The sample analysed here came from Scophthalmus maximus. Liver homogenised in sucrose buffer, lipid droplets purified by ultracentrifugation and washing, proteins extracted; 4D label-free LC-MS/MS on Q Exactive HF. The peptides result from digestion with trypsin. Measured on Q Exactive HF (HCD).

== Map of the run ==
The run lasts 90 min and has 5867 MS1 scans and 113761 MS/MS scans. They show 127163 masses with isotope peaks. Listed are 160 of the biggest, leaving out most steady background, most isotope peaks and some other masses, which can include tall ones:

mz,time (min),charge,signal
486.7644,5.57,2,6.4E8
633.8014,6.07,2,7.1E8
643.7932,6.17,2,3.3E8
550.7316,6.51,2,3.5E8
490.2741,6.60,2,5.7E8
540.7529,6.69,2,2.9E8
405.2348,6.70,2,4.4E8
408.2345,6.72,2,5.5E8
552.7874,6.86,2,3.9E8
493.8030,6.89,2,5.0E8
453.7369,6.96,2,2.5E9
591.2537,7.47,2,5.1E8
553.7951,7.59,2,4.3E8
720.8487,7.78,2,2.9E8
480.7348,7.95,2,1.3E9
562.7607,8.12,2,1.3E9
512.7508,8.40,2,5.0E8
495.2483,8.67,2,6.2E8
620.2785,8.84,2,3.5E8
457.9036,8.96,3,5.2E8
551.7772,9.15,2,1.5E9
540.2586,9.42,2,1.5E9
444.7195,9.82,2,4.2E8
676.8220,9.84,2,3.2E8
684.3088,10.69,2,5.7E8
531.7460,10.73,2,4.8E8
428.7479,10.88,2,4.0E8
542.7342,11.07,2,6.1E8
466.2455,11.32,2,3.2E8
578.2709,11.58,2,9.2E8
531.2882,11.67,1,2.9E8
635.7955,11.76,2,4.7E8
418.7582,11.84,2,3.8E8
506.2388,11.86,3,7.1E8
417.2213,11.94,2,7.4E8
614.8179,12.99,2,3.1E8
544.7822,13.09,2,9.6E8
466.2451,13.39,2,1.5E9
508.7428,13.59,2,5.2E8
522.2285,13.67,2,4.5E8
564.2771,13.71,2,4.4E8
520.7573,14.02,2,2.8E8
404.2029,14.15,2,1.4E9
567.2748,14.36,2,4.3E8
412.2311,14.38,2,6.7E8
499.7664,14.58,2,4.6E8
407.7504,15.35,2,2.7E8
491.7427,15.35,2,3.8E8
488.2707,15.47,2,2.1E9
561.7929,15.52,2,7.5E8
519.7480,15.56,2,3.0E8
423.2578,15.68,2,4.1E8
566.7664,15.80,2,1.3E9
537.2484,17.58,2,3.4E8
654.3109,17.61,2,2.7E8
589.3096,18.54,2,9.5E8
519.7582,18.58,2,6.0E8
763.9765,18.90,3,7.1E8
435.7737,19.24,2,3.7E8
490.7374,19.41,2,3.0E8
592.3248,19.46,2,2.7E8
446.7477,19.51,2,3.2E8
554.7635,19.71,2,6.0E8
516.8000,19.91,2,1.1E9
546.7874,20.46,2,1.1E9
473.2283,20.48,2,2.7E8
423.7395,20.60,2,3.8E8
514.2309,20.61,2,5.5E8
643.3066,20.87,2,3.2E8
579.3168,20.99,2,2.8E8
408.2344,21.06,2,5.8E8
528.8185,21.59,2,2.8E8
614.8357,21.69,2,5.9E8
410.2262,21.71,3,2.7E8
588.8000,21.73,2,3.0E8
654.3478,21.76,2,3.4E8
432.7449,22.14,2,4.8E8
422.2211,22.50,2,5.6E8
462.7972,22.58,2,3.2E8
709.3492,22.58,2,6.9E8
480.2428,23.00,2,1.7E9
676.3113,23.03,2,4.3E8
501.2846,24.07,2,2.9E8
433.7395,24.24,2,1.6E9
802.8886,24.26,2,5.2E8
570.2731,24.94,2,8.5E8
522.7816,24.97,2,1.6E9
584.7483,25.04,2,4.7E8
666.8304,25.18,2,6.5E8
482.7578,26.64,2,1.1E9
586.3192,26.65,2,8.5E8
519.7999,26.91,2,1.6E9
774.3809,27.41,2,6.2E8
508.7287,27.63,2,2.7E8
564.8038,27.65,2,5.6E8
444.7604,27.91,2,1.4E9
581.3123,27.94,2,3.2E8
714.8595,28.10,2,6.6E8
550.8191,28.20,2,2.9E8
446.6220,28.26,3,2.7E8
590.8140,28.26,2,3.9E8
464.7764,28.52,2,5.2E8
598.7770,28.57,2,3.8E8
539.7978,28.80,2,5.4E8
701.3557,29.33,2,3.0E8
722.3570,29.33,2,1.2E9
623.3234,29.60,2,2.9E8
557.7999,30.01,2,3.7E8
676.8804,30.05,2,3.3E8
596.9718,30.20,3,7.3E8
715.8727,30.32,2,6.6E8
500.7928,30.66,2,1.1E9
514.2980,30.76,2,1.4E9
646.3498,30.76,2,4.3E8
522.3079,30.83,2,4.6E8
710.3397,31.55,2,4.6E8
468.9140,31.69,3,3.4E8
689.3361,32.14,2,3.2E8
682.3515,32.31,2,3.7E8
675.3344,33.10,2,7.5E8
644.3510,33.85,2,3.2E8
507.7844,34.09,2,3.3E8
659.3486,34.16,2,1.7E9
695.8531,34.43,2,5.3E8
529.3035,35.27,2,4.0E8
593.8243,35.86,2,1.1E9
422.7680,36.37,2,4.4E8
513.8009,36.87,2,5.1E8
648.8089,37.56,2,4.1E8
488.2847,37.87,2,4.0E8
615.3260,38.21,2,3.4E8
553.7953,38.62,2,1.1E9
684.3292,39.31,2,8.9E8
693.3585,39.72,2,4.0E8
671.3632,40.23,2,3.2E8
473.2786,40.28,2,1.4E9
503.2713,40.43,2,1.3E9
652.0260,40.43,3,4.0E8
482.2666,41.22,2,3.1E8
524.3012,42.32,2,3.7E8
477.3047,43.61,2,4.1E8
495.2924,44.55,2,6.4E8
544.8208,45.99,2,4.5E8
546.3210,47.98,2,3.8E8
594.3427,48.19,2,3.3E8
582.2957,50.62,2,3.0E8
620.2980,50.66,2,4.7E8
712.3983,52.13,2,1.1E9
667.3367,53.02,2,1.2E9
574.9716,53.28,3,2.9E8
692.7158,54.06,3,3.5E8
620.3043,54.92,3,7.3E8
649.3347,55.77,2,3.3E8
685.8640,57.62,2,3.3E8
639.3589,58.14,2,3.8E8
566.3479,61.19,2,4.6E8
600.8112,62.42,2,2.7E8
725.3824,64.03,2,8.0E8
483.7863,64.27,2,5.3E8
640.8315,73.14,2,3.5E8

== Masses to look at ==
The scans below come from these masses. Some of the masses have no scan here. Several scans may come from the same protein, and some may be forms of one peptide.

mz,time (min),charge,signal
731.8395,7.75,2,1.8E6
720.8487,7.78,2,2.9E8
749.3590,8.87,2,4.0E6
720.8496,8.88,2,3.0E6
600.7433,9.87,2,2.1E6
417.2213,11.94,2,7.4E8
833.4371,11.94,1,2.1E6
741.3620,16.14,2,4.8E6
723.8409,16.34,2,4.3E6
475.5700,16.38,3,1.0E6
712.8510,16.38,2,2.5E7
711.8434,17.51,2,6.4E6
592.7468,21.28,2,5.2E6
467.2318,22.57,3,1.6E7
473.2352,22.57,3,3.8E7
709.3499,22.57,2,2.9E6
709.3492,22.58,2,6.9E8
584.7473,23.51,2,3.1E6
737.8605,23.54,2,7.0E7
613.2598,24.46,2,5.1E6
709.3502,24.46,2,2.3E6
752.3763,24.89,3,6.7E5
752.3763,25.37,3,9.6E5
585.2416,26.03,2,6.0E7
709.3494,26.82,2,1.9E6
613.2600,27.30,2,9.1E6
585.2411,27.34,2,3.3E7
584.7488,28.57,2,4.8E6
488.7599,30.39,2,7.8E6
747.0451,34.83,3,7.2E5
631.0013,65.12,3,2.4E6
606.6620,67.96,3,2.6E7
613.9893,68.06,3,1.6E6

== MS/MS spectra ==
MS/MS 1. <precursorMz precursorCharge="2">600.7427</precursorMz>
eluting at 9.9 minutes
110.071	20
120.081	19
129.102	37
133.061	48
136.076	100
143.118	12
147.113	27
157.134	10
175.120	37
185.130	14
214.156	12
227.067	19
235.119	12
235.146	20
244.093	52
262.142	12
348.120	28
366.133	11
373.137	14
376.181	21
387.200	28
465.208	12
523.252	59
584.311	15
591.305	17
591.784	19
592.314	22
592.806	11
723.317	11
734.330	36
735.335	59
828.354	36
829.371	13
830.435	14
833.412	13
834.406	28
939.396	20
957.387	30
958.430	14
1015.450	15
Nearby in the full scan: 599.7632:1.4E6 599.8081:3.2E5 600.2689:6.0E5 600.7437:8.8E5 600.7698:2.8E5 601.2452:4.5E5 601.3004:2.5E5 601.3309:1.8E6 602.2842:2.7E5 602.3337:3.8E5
Potential peptides:
  DQESW[Dioxidation]FNDK (0.90)
Fragment assignments: 120.081 imm F, 129.102 y1-H2O, 147.113 y1, 227.067 b2-NH3, 244.093 b2, 262.142 y2, 373.137 b3, 376.181 y3, 523.252 y4, 723.317 y5-H2O, 828.354 y6, 939.396 y7-H2O, 957.387 y7

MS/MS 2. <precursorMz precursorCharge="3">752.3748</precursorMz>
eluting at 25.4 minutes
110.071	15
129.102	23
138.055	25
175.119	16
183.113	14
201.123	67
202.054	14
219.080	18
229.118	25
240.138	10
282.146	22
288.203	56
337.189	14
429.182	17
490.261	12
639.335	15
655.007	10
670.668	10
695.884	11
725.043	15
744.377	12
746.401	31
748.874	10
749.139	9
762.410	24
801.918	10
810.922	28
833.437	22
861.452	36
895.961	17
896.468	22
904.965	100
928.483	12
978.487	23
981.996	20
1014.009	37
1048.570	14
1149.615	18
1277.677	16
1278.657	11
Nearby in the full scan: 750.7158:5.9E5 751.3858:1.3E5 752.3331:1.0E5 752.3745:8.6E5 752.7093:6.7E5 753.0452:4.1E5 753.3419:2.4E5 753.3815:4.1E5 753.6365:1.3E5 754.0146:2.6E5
Potential peptides:
  EVAM[Oxidation]STETIQTSKTEISDLR (0.99)
Fragment assignments: 175.119 y1, 201.123 a2, 219.080 int(AM[Oxidation]), 229.118 b2, 282.146 b3-H2O, 288.203 y2, 429.182 b4-H2O, 490.261 y4, 639.335 y11++, 695.884 y12++, 746.401 y13++, 801.918 y14-H2O++, 810.922 y14++, 833.437 y7, 861.452 y15++, 895.961 y16-H2O++, 896.468 y16-NH3++, 904.965 y16++, 978.487 y17++, 1014.009 y18++, 1048.570 y9, 1149.615 y10, 1277.677 y11

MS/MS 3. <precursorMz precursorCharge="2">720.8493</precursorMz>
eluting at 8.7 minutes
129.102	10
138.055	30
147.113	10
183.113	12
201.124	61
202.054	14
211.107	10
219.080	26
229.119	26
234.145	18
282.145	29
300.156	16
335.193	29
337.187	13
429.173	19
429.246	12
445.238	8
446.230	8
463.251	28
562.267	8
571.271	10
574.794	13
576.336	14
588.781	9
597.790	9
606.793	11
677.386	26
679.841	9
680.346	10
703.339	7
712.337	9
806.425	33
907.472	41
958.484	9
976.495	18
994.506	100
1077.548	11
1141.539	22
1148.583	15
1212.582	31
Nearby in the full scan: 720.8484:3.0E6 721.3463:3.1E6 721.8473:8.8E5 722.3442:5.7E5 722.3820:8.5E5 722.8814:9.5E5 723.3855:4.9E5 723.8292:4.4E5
Compared with scan 2, this peptide measures about 814.42 Da lighter. Recurring here: scan 2's b2. Shifted by that mass, divided by the ion's charge: scan 2's y9 to 234.145 (y2 here), y10 to 335.193 (y3 here), y11 to 463.251 (y4 here), y17++ to 571.271 (y10++ here), y18++ to 606.793 (y11++ here).
Potential peptides:
  EVAM[Oxidation]STETIQTSK (0.99)
Fragment assignments: 129.102 y1-H2O, 147.113 y1, 201.124 a2, 211.107 b2-H2O, 219.080 int(AM[Oxidation]), 229.119 b2, 234.145 y2, 282.145 b3-H2O, 300.156 b3, 335.193 y3, 445.238 y4-H2O, 446.230 y4-NH3, 463.251 y4, 562.267 y10-H2O++, 571.271 y10++, 574.794 y11-CH4SO++, 576.336 y5, 597.790 y11-H2O++, 606.793 y11++, 677.386 y6, 712.337 prec-NH3++, 806.425 y7, 907.472 y8, 976.495 y9-H2O, 994.506 y9, 1077.548 y10-CH4SO, 1141.539 y10, 1148.583 y11-CH4SO, 1212.582 y11

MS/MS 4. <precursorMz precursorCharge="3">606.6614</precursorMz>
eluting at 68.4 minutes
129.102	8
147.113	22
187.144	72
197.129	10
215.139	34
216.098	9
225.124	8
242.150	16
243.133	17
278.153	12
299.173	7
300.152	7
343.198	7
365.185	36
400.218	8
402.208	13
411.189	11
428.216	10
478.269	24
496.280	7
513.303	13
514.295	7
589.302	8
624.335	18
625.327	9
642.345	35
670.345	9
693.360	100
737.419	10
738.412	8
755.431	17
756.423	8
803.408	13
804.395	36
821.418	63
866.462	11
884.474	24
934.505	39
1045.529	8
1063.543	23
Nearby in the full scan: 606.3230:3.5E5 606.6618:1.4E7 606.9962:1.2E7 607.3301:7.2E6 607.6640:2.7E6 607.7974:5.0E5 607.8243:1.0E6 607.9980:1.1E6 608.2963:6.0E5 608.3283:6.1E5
Potential peptides:
  TLQGLEIELQSQLSMK (0.80)
  TIQGLEIELQSQLSMK (0.20)
Fragment assignments (best match): 129.102 y1-H2O, 147.113 y1, 187.144 a2, 197.129 b2-H2O, 215.139 b2, 216.098 int(QS), 225.124 int(LE-H2O), 242.150 int(LQ), 243.133 int(LE), 278.153 y2, 299.173 int(LQG), 343.198 b3, 365.185 y3, 400.218 b4, 402.208 y7-H2O++, 428.216 int(QGLE), 478.269 y4, 496.280 b5-NH3, 513.303 b5, 589.302 y5-NH3, 624.335 b6-H2O, 642.345 b6, 693.360 y6, 737.419 b7-H2O, 755.431 b7, 803.408 y7-H2O, 804.395 y7-NH3, 821.418 y7, 866.462 b8-H2O, 884.474 b8, 934.505 y8, 1045.529 y9-H2O, 1063.543 y9

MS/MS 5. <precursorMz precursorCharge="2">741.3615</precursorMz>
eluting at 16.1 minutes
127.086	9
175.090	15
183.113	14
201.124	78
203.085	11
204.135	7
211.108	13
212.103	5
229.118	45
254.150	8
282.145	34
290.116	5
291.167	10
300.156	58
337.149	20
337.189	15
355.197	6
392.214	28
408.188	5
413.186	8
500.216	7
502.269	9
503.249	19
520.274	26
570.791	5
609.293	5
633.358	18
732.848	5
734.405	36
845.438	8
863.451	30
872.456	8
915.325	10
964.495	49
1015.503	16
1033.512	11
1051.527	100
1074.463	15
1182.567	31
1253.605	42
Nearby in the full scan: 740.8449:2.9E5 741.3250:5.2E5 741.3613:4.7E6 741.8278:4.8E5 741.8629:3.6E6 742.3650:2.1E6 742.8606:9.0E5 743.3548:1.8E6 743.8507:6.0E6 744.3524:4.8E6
Potential peptides: unidentified

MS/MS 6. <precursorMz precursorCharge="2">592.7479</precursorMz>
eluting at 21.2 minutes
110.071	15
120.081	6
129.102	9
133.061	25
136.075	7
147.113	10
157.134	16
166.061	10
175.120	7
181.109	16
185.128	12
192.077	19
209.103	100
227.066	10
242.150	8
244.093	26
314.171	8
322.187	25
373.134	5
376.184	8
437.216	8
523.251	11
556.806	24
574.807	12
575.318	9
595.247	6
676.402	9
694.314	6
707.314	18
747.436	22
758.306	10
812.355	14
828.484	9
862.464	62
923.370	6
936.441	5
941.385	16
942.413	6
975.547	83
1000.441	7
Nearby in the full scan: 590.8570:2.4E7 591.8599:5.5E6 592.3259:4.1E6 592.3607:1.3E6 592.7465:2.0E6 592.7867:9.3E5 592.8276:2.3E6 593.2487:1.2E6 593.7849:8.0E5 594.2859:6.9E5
Against scan 1, the neutral mass is about 15.99 Da lighter. Shared peaks include that scan's b2, b3, y1, y3 and y4. Moved by the same mass: scan 1's y6 to 812.355, y7 to 941.385.
Potential peptides:
  DQESW[Oxidation]FNDK (0.75)
Fragment assignments: 120.081 imm F, 129.102 y1-H2O, 147.113 y1, 227.066 b2-NH3, 244.093 b2, 373.134 b3, 376.184 y3, 523.251 y4, 707.314 y5-H2O, 812.355 y6, 923.370 b7, 941.385 y7

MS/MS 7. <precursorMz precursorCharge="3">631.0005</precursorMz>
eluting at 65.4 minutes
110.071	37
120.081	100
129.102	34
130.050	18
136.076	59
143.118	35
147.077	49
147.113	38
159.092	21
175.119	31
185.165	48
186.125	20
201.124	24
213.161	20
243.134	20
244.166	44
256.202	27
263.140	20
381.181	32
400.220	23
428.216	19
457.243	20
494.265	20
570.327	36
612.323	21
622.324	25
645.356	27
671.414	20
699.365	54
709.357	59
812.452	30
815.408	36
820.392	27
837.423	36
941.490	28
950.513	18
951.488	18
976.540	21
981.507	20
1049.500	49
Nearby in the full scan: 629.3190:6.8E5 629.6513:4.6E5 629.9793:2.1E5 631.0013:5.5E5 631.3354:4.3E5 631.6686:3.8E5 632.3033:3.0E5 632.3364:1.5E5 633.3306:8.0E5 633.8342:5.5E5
Potential peptides:
  [Carbamidomethyl]-TLQGLEIELQSQLSM[Oxidation]K (0.65)
Fragment assignments: 129.102 y1-H2O, 147.113 y1, 244.166 a2, 381.181 y3, 400.220 b3, 428.216 int(QGLE), 457.243 b4, 494.265 y4, 570.327 b5, 622.324 y5, 645.356 y6-CH4SO, 699.365 b6, 709.357 y6, 812.452 b7, 820.392 y7-NH3, 837.423 y7, 941.490 b8

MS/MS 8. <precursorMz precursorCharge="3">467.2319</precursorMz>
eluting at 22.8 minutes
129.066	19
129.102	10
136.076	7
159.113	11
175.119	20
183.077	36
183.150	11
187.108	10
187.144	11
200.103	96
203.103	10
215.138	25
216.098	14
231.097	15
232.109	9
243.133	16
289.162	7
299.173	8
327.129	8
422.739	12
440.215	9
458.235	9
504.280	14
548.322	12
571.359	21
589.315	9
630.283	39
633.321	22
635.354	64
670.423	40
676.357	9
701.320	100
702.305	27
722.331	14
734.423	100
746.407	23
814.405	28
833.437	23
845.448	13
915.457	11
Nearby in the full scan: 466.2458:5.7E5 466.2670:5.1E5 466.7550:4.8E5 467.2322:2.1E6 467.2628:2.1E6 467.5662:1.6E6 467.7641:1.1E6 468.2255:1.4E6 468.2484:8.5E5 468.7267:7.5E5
Potential peptides:
  GALENTLAET[Dehydrated]ENR (0.60)
  GALENTLAE[Dehydrated]TENR (0.15)
  GALENTLAETE[Dehydrated]NR (0.15)
Fragment assignments (best match): 129.066 b2, 175.119 y1, 289.162 y2, 327.129 int(T[Dehydrated]EN), 458.235 y8++, 630.283 y5, 701.320 y6, 814.405 y7, 915.457 y8

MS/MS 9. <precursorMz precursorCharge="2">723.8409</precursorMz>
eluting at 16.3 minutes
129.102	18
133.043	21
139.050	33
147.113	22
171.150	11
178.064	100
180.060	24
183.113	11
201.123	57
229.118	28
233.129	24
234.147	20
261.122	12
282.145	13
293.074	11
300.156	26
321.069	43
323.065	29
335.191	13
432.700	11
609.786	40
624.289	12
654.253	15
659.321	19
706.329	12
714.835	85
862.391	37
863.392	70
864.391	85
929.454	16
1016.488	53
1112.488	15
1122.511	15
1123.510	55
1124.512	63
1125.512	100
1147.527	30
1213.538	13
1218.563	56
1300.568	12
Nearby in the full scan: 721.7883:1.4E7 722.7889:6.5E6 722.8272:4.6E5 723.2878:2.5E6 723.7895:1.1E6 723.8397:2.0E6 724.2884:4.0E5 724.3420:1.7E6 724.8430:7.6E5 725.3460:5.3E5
Relative to scan 3, this peptide measures about 5.98 Da heavier. Shared peaks include that scan's b2, b3, y1, y2 and y3. Shifted by that mass, divided by the ion's charge: that scan's y10 to 1147.527, y11 to 1218.563, y11++ to 609.786.
Potential peptides:
  EVAMSTETIQTSK and a sodium ion in place of a proton (+21.982 Da), position not fixed by the fragments (0.90)
Fragment assignments: 129.102 y1-H2O, 147.113 y1, 201.123 a2, 229.118 b2, 234.147 y2, 282.145 b3-H2O, 300.156 b3, 335.191 y3, 609.786 y11++, 659.321 y12++, 714.835 prec-H2O++, 929.454 y8, 1016.488 y9, 1112.488 b10, 1147.527 y10, 1213.538 b11, 1218.563 y11, 1300.568 b12

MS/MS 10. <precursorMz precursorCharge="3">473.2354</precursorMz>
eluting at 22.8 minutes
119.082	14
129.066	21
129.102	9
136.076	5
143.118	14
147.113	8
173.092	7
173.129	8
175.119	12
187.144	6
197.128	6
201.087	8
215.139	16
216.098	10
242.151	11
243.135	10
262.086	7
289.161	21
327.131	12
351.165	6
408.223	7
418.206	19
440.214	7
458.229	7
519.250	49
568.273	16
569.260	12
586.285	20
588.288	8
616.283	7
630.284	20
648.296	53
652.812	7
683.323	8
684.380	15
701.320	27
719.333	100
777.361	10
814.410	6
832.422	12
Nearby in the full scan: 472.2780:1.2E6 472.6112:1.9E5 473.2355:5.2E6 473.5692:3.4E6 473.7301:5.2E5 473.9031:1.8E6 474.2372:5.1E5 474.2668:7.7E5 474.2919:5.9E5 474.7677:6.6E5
Potential peptides:
  GALENTLAETENR (0.99)
Fragment assignments: 129.066 b2, 173.092 int(AE-CO), 175.119 y1, 187.144 int(TL-CO), 197.128 int(TL-H2O), 201.087 int(AE), 215.139 int(TL), 216.098 int(NT), 242.151 b3, 243.135 int(LE), 289.161 y2, 351.165 y6-H2O++, 418.206 y3, 458.229 y8-H2O++, 519.250 y4, 568.273 b6-H2O, 569.260 b6-NH3, 586.285 b6, 630.284 y5-H2O, 648.296 y5, 701.320 y6-H2O, 719.333 y6, 814.410 y7-H2O, 832.422 y7

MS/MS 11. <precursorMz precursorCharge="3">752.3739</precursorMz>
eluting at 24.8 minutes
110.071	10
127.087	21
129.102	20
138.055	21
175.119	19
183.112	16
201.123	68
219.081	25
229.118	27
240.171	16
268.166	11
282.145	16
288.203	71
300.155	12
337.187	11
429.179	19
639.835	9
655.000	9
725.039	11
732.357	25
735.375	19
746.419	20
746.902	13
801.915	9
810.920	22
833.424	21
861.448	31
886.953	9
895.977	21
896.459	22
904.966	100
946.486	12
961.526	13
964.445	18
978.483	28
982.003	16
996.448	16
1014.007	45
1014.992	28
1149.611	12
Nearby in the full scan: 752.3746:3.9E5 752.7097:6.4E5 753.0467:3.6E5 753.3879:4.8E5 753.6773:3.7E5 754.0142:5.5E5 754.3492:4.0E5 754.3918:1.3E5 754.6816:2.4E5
Same precursor as scan 2. The peaks in common include scan 2's y1, y2, y10, y14++, y15++, y16++, y17++ and y18++.
Potential peptides:
  EVAM[Oxidation]STETIQTSKTEISDLR (0.99)
Fragment assignments: 175.119 y1, 201.123 a2, 219.081 int(AM[Oxidation]), 229.118 b2, 282.145 b3-H2O, 288.203 y2, 300.155 b3, 429.179 b4-H2O, 801.915 y14-H2O++, 810.920 y14++, 861.448 y15++, 896.459 y16-NH3++, 904.966 y16++, 946.486 y17-CH4SO++, 961.526 y8, 978.483 y17++, 982.003 y18-CH4SO++, 1014.007 y18++, 1149.611 y10

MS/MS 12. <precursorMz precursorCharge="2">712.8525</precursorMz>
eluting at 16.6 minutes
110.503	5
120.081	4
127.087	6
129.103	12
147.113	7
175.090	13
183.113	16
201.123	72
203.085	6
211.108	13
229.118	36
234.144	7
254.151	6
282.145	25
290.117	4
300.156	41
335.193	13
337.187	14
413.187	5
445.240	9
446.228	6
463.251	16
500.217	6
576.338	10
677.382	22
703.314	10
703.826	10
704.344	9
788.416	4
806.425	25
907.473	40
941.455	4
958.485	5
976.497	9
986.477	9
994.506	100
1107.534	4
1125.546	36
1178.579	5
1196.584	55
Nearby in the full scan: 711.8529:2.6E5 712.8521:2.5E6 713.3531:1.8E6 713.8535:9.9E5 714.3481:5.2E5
Relative to scan 3, this peptide measures about 15.99 Da lighter. Recurring here: scan 3's y2, y3, y4, y5, y6, y7, y8 and y9. Moved by the same mass: scan 3's y10 to 1125.546, y11 to 1196.584.
Potential peptides:
  EVAMSTETIQTSK (0.99)
Fragment assignments: 129.103 y1-H2O, 147.113 y1, 175.090 int(AM-CO), 201.123 a2, 203.085 int(AM), 211.108 b2-H2O, 229.118 b2, 234.144 y2, 282.145 b3-H2O, 290.117 int(AMS), 300.156 b3, 335.193 y3, 413.187 b4-H2O, 445.240 y4-H2O, 446.228 y4-NH3, 463.251 y4, 500.217 b5-H2O, 576.338 y5, 677.382 y6, 704.344 prec-NH3++, 788.416 y7-H2O, 806.425 y7, 907.473 y8, 976.497 y9-H2O, 994.506 y9, 1107.534 y10-H2O, 1125.546 y10, 1178.579 y11-H2O, 1196.584 y11

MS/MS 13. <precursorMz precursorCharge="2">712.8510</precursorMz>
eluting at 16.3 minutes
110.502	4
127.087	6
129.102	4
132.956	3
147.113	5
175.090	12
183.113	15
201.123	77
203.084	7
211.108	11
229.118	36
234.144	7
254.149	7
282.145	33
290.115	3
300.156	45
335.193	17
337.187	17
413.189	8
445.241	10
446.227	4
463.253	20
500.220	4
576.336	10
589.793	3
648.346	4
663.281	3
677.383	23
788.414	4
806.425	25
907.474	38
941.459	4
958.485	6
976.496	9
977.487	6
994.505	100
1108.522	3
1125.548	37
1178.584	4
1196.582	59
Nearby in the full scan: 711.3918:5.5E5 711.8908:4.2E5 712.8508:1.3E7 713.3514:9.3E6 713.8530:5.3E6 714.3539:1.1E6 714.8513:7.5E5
Same precursor as scan 12 and at about the same time. Recurring here: scan 12's y4, y5, y6, y7, y8, y9, y10 and y11.
Potential peptides:
  EVAMSTETIQTSK (0.99)
Fragment assignments: 129.102 y1-H2O, 147.113 y1, 175.090 int(AM-CO), 201.123 a2, 203.084 int(AM), 211.108 b2-H2O, 229.118 b2, 234.144 y2, 282.145 b3-H2O, 290.115 int(AMS), 300.156 b3, 335.193 y3, 413.189 b4-H2O, 445.241 y4-H2O, 446.227 y4-NH3, 463.253 y4, 500.220 b5-H2O, 576.336 y5, 589.793 y11-H2O++, 677.383 y6, 788.414 y7-H2O, 806.425 y7, 907.474 y8, 976.496 y9-H2O, 977.487 y9-NH3, 994.505 y9, 1108.522 y10-NH3, 1125.548 y10, 1178.584 y11-H2O, 1196.582 y11

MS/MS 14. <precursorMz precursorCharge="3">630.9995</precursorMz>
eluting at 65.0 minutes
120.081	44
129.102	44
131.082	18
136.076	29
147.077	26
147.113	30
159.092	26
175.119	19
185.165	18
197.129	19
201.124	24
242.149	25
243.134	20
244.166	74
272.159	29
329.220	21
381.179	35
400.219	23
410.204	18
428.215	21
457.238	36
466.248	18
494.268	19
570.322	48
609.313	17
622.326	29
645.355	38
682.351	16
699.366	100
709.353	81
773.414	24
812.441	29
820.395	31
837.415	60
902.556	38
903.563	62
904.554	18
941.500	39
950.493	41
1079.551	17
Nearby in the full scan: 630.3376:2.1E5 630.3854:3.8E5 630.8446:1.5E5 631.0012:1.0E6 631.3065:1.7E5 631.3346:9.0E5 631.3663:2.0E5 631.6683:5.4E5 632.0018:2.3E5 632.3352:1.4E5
Potential peptides:
  [Carbamidomethyl]-TLQGLEIELQSQLSM[Oxidation]K (0.65)
Fragment assignments: 129.102 y1-H2O, 131.082 a1, 147.113 y1, 201.124 int(LS), 242.149 int(LQ), 243.134 int(LE), 244.166 a2, 272.159 b2, 381.179 y3, 400.219 b3, 410.204 y7-H2O++, 428.215 int(QGLE), 457.238 b4, 494.268 y4, 570.322 b5, 622.326 y5, 645.355 y6-CH4SO, 682.351 b6-NH3, 699.366 b6, 709.353 y6, 773.414 y7-CH4SO, 812.441 b7, 820.395 y7-NH3, 837.415 y7, 941.500 b8, 950.493 y8, 1079.551 y9

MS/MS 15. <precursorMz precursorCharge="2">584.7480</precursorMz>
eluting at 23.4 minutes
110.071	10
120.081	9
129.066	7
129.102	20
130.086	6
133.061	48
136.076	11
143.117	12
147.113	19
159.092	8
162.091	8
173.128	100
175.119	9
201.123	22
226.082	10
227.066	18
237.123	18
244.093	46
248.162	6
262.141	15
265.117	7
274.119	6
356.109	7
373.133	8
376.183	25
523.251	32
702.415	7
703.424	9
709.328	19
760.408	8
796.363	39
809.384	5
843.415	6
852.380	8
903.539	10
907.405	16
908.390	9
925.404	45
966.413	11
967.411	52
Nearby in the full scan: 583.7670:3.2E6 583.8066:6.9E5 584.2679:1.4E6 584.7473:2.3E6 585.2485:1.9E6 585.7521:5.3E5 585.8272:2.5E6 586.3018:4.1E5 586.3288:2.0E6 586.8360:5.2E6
Compared with scan 1, the neutral mass is about 31.99 Da lighter. Shared peaks include scan 1's b2, b3, y1, y2, y3 and y4. Moved by the same mass: scan 1's y6 to 796.363, y7 to 925.404.
Potential peptides:
  DQESWFNDK (0.99)
Fragment assignments: 120.081 imm F, 129.102 y1-H2O, 130.086 y1-NH3, 147.113 y1, 159.092 imm W, 226.082 b2-H2O, 227.066 b2-NH3, 244.093 b2, 262.141 y2, 274.119 int(SW), 356.109 b3-NH3, 373.133 b3, 376.183 y3, 523.251 y4, 709.328 y5, 796.363 y6, 925.404 y7

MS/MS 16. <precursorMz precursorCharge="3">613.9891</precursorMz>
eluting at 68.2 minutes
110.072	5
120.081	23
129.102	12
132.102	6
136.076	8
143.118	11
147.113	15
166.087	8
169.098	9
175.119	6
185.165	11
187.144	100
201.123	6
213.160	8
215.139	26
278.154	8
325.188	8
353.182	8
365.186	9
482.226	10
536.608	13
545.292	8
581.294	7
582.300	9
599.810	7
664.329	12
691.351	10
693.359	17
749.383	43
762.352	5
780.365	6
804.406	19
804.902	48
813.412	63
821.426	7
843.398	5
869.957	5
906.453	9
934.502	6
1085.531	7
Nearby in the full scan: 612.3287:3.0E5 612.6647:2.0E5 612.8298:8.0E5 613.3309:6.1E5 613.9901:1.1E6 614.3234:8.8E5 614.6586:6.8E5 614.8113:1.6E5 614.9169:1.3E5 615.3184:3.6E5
Potential peptides:
  TLQGLEIELQSQLSMK with a sodium ion in place of a proton (+21.982 Da); the site is not settled (0.85)
Fragment assignments: 129.102 y1-H2O, 147.113 y1, 187.144 a2, 201.123 int(LS), 215.139 b2, 278.154 y2, 325.188 b3-H2O, 365.186 y3, 599.810 y10++, 664.329 y11++, 693.359 y6, 749.383 y13++, 804.902 y14-NH3++, 813.412 y14++, 821.426 y7, 869.957 y15++, 906.453 b8, 934.502 y8, 1085.531 y9

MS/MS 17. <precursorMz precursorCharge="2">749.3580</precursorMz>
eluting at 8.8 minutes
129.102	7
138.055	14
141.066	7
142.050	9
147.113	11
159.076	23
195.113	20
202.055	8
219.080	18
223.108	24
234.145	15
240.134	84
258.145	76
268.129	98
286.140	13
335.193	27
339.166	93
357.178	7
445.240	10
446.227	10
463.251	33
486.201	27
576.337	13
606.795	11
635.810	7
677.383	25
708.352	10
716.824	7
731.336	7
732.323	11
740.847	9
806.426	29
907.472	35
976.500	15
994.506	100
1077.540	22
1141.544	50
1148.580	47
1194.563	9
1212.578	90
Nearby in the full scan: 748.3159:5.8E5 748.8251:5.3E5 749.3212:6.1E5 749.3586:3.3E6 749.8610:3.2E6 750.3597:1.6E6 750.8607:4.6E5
Potential peptides:
  E[Carbamidomethyl]VAM[Oxidation]STETIQTSK (0.50)
Fragment assignments: 129.102 y1-H2O, 147.113 y1, 159.076 a1, 219.080 int(AM[Oxidation]), 234.145 y2, 258.145 a2, 268.129 b2-H2O, 286.140 b2, 335.193 y3, 339.166 b3-H2O, 357.178 b3, 445.240 y4-H2O, 446.227 y4-NH3, 463.251 y4, 486.201 b4-H2O, 576.337 y5, 606.795 y11++, 677.383 y6, 740.847 prec-NH3++, 806.426 y7, 907.472 y8, 976.500 y9-H2O, 994.506 y9, 1077.540 y10-CH4SO, 1141.544 y10, 1148.580 y11-CH4SO, 1194.563 y11-H2O, 1212.578 y11

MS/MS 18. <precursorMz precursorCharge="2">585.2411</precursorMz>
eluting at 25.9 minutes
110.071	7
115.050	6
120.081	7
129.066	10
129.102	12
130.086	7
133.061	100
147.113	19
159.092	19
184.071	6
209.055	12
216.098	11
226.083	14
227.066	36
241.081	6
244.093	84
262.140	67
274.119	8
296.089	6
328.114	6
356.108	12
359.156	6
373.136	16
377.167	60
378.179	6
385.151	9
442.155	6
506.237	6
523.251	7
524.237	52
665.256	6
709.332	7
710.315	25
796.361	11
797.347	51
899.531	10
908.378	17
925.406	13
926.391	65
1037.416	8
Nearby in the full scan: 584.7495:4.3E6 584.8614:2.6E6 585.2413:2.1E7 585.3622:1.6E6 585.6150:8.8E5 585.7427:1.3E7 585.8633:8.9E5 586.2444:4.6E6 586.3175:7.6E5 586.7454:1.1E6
Against scan 15, the neutral mass is about 0.99 Da heavier. Recurring here: that scan's b2, b3, y1 and y2. Shifted by that mass: that scan's y3 to 377.167, y4 to 524.237, y5 to 710.315, y6 to 797.347, y7 to 926.391.
Potential peptides:
  DQESWFN[Deamidated]DK (0.99)
Fragment assignments: 120.081 imm F, 129.102 y1-H2O, 130.086 y1-NH3, 147.113 y1, 159.092 imm W, 216.098 a2, 226.083 b2-H2O, 227.066 b2-NH3, 244.093 b2, 262.140 y2, 274.119 int(SW), 356.108 b3-NH3, 359.156 y3-H2O, 373.136 b3, 377.167 y3, 442.155 b4-H2O, 524.237 y4, 710.315 y5, 797.347 y6, 908.378 y7-H2O, 926.391 y7, 1037.416 y8-NH3

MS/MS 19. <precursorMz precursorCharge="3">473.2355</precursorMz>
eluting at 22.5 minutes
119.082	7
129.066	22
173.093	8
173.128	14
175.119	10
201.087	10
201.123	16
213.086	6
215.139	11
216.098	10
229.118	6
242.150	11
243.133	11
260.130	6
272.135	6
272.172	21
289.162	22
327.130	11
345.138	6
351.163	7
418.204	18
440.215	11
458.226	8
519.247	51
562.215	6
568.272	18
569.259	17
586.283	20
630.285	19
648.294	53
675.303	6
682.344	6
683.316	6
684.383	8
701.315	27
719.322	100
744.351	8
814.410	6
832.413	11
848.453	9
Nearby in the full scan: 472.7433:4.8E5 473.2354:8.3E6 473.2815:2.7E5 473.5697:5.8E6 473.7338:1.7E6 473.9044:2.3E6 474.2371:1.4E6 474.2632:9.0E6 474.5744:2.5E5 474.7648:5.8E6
Same precursor as scan 10 and at about the same time. Shared peaks include scan 10's b6, y1, y2, y3, y4, y5, y6 and y7.
Potential peptides:
  GALENTLAETENR (0.99)
Fragment assignments: 129.066 b2, 173.093 int(AE-CO), 175.119 y1, 201.087 int(AE), 215.139 int(TL), 216.098 int(NT), 242.150 b3, 243.133 int(LE), 260.130 y4++, 272.135 y2-NH3, 289.162 y2, 327.130 int(ENT-H2O), 345.138 int(ENT), 351.163 y6-H2O++, 418.204 y3, 458.226 y8-H2O++, 519.247 y4, 568.272 b6-H2O, 569.259 b6-NH3, 586.283 b6, 630.285 y5-H2O, 648.294 y5, 682.344 b7-NH3, 701.315 y6-H2O, 719.322 y6, 814.410 y7-H2O, 832.413 y7

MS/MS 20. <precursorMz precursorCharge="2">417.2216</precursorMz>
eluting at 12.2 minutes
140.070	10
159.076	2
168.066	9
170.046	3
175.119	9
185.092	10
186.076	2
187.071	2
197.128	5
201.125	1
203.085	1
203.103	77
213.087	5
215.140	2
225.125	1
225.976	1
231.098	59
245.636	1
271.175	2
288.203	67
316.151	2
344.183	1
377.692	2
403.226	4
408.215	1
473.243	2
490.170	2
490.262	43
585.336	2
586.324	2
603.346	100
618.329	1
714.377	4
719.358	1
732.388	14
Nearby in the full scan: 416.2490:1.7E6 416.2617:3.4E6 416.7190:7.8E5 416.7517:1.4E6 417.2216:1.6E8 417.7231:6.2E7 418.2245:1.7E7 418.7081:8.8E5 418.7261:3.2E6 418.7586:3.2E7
Relative to scan 2, this peptide measures about 1421.67 Da lighter. Recurring here: that scan's y1, y2 and y4.
Potential peptides:
  TEISDLR (0.99)
Fragment assignments: 175.119 y1, 201.125 int(IS), 203.103 a2, 213.087 b2-H2O, 231.098 b2, 245.636 y4++, 271.175 y2-NH3, 288.203 y2, 316.151 int(ISD), 344.183 b3, 403.226 y3, 408.215 prec-H2O++, 490.262 y4, 585.336 y5-H2O, 586.324 y5-NH3, 603.346 y5, 714.377 y6-H2O, 732.388 y6

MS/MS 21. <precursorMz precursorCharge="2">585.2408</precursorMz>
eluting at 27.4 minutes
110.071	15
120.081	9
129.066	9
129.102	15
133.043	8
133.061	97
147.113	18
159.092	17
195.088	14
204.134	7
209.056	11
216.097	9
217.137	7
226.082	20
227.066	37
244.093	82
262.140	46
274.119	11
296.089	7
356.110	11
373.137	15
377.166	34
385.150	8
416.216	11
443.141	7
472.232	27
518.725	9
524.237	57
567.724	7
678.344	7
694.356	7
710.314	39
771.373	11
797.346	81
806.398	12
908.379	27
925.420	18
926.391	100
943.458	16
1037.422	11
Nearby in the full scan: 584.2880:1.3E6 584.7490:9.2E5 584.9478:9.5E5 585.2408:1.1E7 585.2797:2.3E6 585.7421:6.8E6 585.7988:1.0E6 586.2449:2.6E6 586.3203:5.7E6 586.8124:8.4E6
The same precursor as scan 18, but 2 min later. The peaks in common include scan 18's b3, y1, y2, y3, y4, y5, y6 and y7.
Potential peptides:
  DQESWFN[Deamidated]DK (0.99)
Fragment assignments: 120.081 imm F, 129.102 y1-H2O, 147.113 y1, 159.092 imm W, 216.097 a2, 226.082 b2-H2O, 227.066 b2-NH3, 244.093 b2, 262.140 y2, 274.119 int(SW), 356.110 b3-NH3, 373.137 b3, 377.166 y3, 443.141 b4-NH3, 518.725 y8-H2O++, 524.237 y4, 710.314 y5, 797.346 y6, 908.379 y7-H2O, 926.391 y7, 1037.422 y8-NH3

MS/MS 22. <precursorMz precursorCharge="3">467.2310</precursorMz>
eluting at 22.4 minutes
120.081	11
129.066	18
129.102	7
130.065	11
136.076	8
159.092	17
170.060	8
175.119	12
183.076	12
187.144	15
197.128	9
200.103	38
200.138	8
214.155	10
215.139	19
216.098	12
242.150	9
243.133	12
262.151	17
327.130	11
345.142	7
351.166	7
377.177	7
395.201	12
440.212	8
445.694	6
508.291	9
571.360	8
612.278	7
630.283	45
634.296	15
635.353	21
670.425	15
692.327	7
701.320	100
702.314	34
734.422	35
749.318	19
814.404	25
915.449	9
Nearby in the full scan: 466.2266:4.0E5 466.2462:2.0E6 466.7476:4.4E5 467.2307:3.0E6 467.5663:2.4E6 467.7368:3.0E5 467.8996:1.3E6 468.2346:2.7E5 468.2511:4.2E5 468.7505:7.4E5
Against scan 10, this peptide measures about 18.01 Da lighter. Recurring here: scan 10's b2, b3 and y1. Shifted by that mass: scan 10's y5 to 630.283, y6 to 701.320, y7 to 814.404.
Potential peptides:
  GALENTLAET[Dehydrated]ENR (0.60)
  GALENTLAE[Dehydrated]TENR (0.15)
  GALENTLAETE[Dehydrated]NR (0.15)
Fragment assignments (best match): 129.066 b2, 175.119 y1, 214.155 a3, 242.150 b3, 327.130 int(T[Dehydrated]EN), 345.142 int(ENT), 351.166 y6++, 612.278 y5-H2O, 630.283 y5, 701.320 y6, 814.404 y7, 915.449 y8

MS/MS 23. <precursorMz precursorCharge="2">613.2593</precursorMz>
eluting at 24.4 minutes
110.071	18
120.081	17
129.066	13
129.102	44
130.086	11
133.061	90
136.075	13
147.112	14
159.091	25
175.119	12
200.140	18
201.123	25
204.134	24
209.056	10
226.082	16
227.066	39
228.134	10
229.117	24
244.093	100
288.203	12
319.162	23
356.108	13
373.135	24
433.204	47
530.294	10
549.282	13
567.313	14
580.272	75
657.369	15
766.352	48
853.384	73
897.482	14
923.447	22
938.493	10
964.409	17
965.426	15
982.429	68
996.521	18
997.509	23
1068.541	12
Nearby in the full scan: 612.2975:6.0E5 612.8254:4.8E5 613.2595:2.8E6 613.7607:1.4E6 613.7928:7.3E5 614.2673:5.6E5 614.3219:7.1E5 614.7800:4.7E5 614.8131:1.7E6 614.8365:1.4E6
Against scan 15, this peptide measures about 57.02 Da heavier. Recurring here: that scan's b2, b3 and y1. Shifted by that mass: scan 15's y2 to 319.162, y3 to 433.204, y4 to 580.272, y5 to 766.352, y6 to 853.384.
Potential peptides:
  DQESWFND[Carbamidomethyl]K (0.75)
Fragment assignments: 120.081 imm F, 129.102 y1-H2O, 130.086 y1-NH3, 147.112 y1, 159.091 imm W, 226.082 b2-H2O, 227.066 b2-NH3, 244.093 b2, 319.162 y2, 356.108 b3-NH3, 373.135 b3, 433.204 y3, 580.272 y4, 766.352 y5, 853.384 y6, 964.409 y7-H2O, 982.429 y7

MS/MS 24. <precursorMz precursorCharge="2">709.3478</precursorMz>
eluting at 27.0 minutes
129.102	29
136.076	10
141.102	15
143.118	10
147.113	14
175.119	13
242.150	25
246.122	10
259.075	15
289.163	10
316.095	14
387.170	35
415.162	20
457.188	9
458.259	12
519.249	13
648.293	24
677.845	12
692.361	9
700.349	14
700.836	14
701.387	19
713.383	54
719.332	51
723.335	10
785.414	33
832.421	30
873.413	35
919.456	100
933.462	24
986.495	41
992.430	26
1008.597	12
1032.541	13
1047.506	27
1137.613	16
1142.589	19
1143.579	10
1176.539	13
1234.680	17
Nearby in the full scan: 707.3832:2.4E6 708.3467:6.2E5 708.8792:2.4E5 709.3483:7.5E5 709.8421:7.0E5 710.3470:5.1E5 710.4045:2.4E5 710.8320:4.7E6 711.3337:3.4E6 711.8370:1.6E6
The same neutral mass as scan 10, at another charge, but 4 min later. The peaks in common include that scan's b3, y1, y2, y4, y5, y6 and y7.
Potential peptides:
  GALENTLAETENR (0.99)
Fragment assignments: 175.119 y1, 242.150 b3, 289.163 y2, 519.249 y4, 648.293 y5, 700.349 prec-H2O++, 700.836 prec-NH3++, 719.332 y6, 832.421 y7, 933.462 y8, 1047.506 y9, 1176.539 y10

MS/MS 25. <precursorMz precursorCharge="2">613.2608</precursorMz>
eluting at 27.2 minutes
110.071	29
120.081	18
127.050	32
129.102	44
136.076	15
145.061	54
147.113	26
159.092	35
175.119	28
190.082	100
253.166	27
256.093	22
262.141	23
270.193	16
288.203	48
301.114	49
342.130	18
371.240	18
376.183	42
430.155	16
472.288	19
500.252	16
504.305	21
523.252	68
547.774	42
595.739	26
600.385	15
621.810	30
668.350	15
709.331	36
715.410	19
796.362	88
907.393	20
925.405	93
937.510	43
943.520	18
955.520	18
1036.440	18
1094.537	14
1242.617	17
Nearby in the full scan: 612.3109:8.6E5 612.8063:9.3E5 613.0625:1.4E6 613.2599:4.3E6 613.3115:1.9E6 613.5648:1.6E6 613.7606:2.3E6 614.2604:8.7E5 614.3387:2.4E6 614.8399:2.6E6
Relative to scan 15, the neutral mass is about 57.03 Da heavier. Recurring here: scan 15's y1, y2, y3, y4, y5, y6 and y7. Moved by the same mass: that scan's b2 to 301.114, b3 to 430.155.
Potential peptides:
  [Carbamidomethyl]-DQESWFNDK (0.70)
Fragment assignments: 120.081 imm F, 129.102 y1-H2O, 145.061 a1, 147.113 y1, 159.092 imm W, 262.141 y2, 301.114 b2, 376.183 y3, 430.155 b3, 523.252 y4, 709.331 y5, 796.362 y6, 907.393 y7-H2O, 925.405 y7, 1036.440 y8-NH3

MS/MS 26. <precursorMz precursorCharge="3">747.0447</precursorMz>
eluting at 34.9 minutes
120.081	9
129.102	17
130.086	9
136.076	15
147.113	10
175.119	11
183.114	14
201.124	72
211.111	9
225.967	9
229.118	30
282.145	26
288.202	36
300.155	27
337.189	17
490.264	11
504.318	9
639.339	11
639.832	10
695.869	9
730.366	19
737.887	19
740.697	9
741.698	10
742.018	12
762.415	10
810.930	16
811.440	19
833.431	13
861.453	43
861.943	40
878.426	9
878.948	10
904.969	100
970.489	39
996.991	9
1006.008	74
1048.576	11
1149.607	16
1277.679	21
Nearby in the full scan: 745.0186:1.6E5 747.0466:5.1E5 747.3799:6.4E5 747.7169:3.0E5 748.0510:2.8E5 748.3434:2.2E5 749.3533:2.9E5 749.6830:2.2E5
Compared with scan 11, the neutral mass is about 15.99 Da lighter. Recurring here: that scan's b2, b3, y1, y2, y10, y14++, y15++ and y16++. Shifted by that mass, divided by the ion's charge: that scan's y17++ to 970.489, y18++ to 1006.008.
Potential peptides:
  EVAMSTETIQTSKTEISDLR (0.99)
Fragment assignments: 175.119 y1, 201.124 a2, 211.111 b2-H2O, 229.118 b2, 282.145 b3-H2O, 288.202 y2, 300.155 b3, 490.264 y4, 639.339 y11++, 695.869 y12++, 737.887 y13-NH3++, 810.930 y14++, 833.431 y7, 861.453 y15++, 904.969 y16++, 970.489 y17++, 996.991 y18-H2O++, 1006.008 y18++, 1048.576 y9, 1149.607 y10, 1277.679 y11

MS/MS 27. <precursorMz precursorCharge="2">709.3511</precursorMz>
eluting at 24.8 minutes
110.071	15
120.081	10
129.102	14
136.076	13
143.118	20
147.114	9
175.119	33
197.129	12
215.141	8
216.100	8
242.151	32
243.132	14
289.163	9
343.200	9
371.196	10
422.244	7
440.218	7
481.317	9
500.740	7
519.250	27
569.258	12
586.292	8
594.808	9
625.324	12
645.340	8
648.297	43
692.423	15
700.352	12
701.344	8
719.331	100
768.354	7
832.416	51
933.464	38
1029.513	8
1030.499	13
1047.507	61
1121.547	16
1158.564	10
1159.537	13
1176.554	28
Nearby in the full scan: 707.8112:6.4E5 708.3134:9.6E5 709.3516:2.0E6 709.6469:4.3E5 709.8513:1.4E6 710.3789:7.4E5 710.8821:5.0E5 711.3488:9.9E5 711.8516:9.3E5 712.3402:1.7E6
Same neutral mass as scan 19, in a different charge state, but 2 min later. Recurring here: scan 19's b3, b6, y1, y2, y4, y5, y6 and y7.
Potential peptides:
  GALENTLAETENR (0.99)
Fragment assignments: 175.119 y1, 197.129 int(TL-H2O), 215.141 int(TL), 216.100 int(NT), 242.151 b3, 243.132 int(LE), 289.163 y2, 343.200 a4, 371.196 b4, 519.250 y4, 569.258 b6-NH3, 586.292 b6, 648.297 y5, 700.352 prec-H2O++, 719.331 y6, 832.416 y7, 933.464 y8, 1047.507 y9, 1159.537 y10-NH3, 1176.554 y10

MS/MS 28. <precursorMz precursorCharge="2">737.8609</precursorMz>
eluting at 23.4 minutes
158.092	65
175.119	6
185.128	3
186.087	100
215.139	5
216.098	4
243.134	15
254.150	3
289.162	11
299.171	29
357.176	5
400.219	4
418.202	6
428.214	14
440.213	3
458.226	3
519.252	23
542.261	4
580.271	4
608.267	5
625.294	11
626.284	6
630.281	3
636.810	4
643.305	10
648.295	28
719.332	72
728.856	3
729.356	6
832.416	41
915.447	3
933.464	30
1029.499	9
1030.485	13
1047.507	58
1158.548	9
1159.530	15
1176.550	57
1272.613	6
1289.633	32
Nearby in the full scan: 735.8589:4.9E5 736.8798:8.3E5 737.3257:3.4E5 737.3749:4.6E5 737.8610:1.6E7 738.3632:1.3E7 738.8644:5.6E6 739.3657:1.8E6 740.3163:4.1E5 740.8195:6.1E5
Compared with scan 27, the neutral mass is about 57.02 Da heavier. Shared peaks include that scan's y2, y4, y5, y6, y7, y8, y9 and y10. Moved by the same mass: scan 27's b3 to 299.171, b4 to 428.214, b6 to 643.305.
Potential peptides:
  [Carbamidomethyl]-GALENTLAETENR (0.70)
Fragment assignments: 158.092 a2, 175.119 y1, 185.128 int(AL), 186.087 b2, 215.139 int(TL), 216.098 int(NT), 243.134 int(LE), 289.162 y2, 299.171 b3, 357.176 int(LEN), 400.219 a4, 418.202 y3, 428.214 b4, 458.226 y8-H2O++, 519.252 y4, 542.261 b5, 625.294 b6-H2O, 626.284 b6-NH3, 630.281 y5-H2O, 636.810 y11-NH3++, 643.305 b6, 648.295 y5, 719.332 y6, 728.856 prec-H2O++, 729.356 prec-H2O++ 13C, 832.416 y7, 915.447 y8-H2O, 933.464 y8, 1029.499 y9-H2O, 1030.485 y9-NH3, 1047.507 y9, 1158.548 y10-H2O, 1159.530 y10-NH3, 1176.550 y10, 1272.613 y11-NH3, 1289.633 y11

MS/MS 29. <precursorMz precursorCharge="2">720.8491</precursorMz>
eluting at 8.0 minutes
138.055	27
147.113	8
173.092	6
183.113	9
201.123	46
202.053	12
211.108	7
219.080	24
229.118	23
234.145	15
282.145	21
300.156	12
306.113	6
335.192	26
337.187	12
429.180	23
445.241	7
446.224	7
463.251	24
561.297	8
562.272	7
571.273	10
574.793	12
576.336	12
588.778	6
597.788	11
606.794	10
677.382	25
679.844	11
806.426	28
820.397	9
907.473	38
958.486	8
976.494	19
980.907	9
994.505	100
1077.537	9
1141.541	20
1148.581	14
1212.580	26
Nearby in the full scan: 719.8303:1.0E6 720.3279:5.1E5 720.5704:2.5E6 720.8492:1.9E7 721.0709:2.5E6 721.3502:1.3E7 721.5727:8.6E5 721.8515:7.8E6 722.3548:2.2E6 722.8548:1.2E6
The same precursor as scan 3. The peaks in common include that scan's y6, y7, y8, y9, y10, y10++, y11 and y11++.
Potential peptides:
  EVAM[Oxidation]STETIQTSK (0.99)
Fragment assignments: 147.113 y1, 201.123 a2, 211.108 b2-H2O, 219.080 int(AM[Oxidation]), 229.118 b2, 234.145 y2, 282.145 b3-H2O, 300.156 b3, 306.113 int(AM[Oxidation]S), 335.192 y3, 429.180 b4-H2O, 445.241 y4-H2O, 446.224 y4-NH3, 463.251 y4, 562.272 y10-H2O++, 571.273 y10++, 574.793 y11-CH4SO++, 576.336 y5, 597.788 y11-H2O++, 606.794 y11++, 677.382 y6, 806.426 y7, 907.473 y8, 976.494 y9-H2O, 994.505 y9, 1077.537 y10-CH4SO, 1141.541 y10, 1148.581 y11-CH4SO, 1212.580 y11

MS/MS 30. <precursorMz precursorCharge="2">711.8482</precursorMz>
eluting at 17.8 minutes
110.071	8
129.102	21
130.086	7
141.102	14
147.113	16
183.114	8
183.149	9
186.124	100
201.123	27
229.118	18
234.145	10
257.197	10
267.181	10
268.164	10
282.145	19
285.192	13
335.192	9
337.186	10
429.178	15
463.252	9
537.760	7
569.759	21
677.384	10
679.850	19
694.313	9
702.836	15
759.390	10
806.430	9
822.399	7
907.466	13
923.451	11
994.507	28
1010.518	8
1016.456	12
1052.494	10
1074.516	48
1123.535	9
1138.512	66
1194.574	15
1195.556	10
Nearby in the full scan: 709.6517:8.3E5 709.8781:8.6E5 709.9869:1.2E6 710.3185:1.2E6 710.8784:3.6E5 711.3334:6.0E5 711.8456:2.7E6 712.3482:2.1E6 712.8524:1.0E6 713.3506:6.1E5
Relative to scan 29, the neutral mass is about 18.00 Da lighter. Recurring here: scan 29's b2, y1, y2, y3, y4, y6, y7 and y8. Shifted by that mass: scan 29's y10 to 1123.535, y11 to 1194.574.
Potential peptides:
  EVAM[Oxidation]S[Dehydrated]TETIQTSK (0.65)
  EVAM[Oxidation]ST[Dehydrated]ETIQTSK (0.05)
Fragment assignments (best match): 129.102 y1-H2O, 130.086 y1-NH3, 147.113 y1, 201.123 a2, 229.118 b2, 234.145 y2, 282.145 b3-H2O, 335.192 y3, 429.178 b4-H2O, 463.252 y4, 677.384 y6, 702.836 prec-H2O++, 806.430 y7, 907.466 y8, 1123.535 y10, 1194.574 y11

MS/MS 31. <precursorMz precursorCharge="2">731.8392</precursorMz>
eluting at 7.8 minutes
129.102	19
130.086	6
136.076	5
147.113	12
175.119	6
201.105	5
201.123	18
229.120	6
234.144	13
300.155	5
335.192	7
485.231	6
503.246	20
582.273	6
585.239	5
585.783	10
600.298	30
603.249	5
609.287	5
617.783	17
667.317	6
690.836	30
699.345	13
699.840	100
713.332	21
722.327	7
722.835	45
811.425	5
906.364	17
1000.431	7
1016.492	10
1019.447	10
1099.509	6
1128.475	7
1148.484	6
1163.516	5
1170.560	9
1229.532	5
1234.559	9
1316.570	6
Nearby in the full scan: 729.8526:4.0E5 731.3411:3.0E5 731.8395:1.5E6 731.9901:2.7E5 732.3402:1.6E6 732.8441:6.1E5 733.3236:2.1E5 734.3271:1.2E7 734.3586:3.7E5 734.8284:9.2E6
Compared with scan 9, this peptide measures about 16.00 Da heavier. Shared peaks include scan 9's b2, b3, y1, y2, y3 and y9. Moved by the same mass: that scan's b10 to 1128.475, b11 to 1229.532, b12 to 1316.570, y10 to 1163.516, y11 to 1234.559.
Potential peptides:
  EVAM[Oxidation]STETIQTSK with a sodium ion in place of a proton (+21.982 Da) (unlocalised) (0.90)
Fragment assignments: 129.102 y1-H2O, 130.086 y1-NH3, 147.113 y1, 201.123 a2, 229.120 b2, 234.144 y2, 300.155 b3, 335.192 y3, 582.273 y10++, 585.783 y11-CH4SO++, 617.783 y11++, 667.317 y12++, 699.840 prec-CH4SO++, 722.835 prec-H2O++, 1000.431 b9, 1016.492 y9, 1128.475 b10, 1163.516 y10, 1170.560 y11-CH4SO, 1229.532 b11, 1234.559 y11, 1316.570 b12

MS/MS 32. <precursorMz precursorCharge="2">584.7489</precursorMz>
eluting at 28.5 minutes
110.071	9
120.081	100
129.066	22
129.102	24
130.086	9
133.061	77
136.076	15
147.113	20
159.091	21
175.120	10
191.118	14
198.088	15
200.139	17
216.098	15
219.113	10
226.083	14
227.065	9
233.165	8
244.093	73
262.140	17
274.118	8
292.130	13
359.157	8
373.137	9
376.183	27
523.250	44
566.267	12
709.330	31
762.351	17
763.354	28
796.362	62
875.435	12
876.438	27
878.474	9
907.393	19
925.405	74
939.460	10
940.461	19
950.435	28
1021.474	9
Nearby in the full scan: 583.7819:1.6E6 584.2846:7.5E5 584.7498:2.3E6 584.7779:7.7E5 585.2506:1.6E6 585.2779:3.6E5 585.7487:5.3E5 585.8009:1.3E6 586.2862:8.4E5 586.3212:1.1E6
The same precursor as scan 15, but 5 min later. Shared peaks include scan 15's b3, y1, y2, y3, y4, y5, y6 and y7.
Potential peptides:
  DQESWFNDK (0.99)
Fragment assignments: 120.081 imm F, 129.102 y1-H2O, 130.086 y1-NH3, 147.113 y1, 159.091 imm W, 216.098 a2, 226.083 b2-H2O, 227.065 b2-NH3, 244.093 b2, 262.140 y2, 274.118 int(SW), 359.157 y3-NH3, 373.137 b3, 376.183 y3, 523.250 y4, 709.330 y5, 796.362 y6, 907.393 y7-H2O, 925.405 y7

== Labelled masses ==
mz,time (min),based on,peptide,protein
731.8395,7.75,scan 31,"EVAM[Oxidation]STETIQTSK plus a sodium ion in place of a proton (+21.982 Da), site not determined",krt94 (or a close relative)
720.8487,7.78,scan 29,EVAM[Oxidation]STETIQTSK,krt94 (or a close relative)
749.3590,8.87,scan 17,E[Carbamidomethyl]VAM[Oxidation]STETIQTSK (only a guess),"krt94 (or a close relative), if the peptide is right"
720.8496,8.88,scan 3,EVAM[Oxidation]STETIQTSK,krt94 (or a close relative)
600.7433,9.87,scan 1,DQESW[Dioxidation]FNDK,krt94 (or a close relative)
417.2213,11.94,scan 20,TEISDLR,krt94 (or a close relative)
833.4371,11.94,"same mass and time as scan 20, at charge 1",TEISDLR,krt94 (or a close relative)
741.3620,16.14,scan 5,unknown,-
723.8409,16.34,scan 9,EVAMSTETIQTSK with a sodium ion in place of a proton (+21.982 Da); the site is not settled,krt94 (or a close relative)
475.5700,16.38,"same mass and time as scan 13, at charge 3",EVAMSTETIQTSK,krt94 (or a close relative)
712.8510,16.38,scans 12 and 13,EVAMSTETIQTSK,krt94 (or a close relative)
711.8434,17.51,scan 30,EVAM[Oxidation]S[Dehydrated]TETIQTSK (uncertain),"krt94 (or a close relative), if the peptide is right"
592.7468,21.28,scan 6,DQESW[Oxidation]FNDK (uncertain),"krt94 (or a close relative), if the peptide is right"
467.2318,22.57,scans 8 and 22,GALENTLAET[Dehydrated]ENR (site uncertain),krt94 (or a close relative)
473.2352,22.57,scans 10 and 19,GALENTLAETENR,krt94 (or a close relative)
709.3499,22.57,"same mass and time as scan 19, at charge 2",GALENTLAETENR,krt94 (or a close relative)
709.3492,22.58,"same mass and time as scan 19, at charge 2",GALENTLAETENR,krt94 (or a close relative)
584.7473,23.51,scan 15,DQESWFNDK,krt94 (or a close relative)
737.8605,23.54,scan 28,[Carbamidomethyl]-GALENTLAETENR (uncertain),"krt94 (or a close relative), if the peptide is right"
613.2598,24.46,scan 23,DQESWFND[Carbamidomethyl]K (uncertain),"krt94 (or a close relative), if the peptide is right"
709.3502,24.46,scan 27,GALENTLAETENR,krt94 (or a close relative)
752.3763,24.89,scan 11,EVAM[Oxidation]STETIQTSKTEISDLR,krt94 (or a close relative)
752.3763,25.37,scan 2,EVAM[Oxidation]STETIQTSKTEISDLR,krt94 (or a close relative)
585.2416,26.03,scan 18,DQESWFN[Deamidated]DK,krt94 (or a close relative)
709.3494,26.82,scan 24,GALENTLAETENR,krt94 (or a close relative)
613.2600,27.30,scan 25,[Carbamidomethyl]-DQESWFNDK (uncertain),"krt94 (or a close relative), if the peptide is right"
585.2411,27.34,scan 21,DQESWFN[Deamidated]DK,krt94 (or a close relative)
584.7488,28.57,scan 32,DQESWFNDK,krt94 (or a close relative)
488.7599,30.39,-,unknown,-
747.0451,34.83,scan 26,EVAMSTETIQTSKTEISDLR,krt94 (or a close relative)
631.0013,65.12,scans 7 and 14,[Carbamidomethyl]-TLQGLEIELQSQLSM[Oxidation]K (uncertain),"krt94 (or a close relative), if the peptide is right"
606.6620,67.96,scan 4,TLQGLEIELQSQLSMK (I or L uncertain),krt94 (or a close relative)
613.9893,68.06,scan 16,"TLQGLEIELQSQLSMK and a sodium ion in place of a proton (+21.982 Da), position not fixed by the fragments",krt94 (or a close relative)

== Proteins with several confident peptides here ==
- Scans 1, 2, 3, 4, 8, 9, 10, 11, 12, 13, 15, 16, 18, 19, 20, 21, 22, 24, 26, 27, 29, 31 and 32: 6 peptides of Keratin 93 (krt94, A0A6A4SY98). These scans cover residues 266-274, 281-300 and 302-330 of its 410 residues. Scans 6, 7, 14, 17, 23, 25, 28 and 30 may belong here too.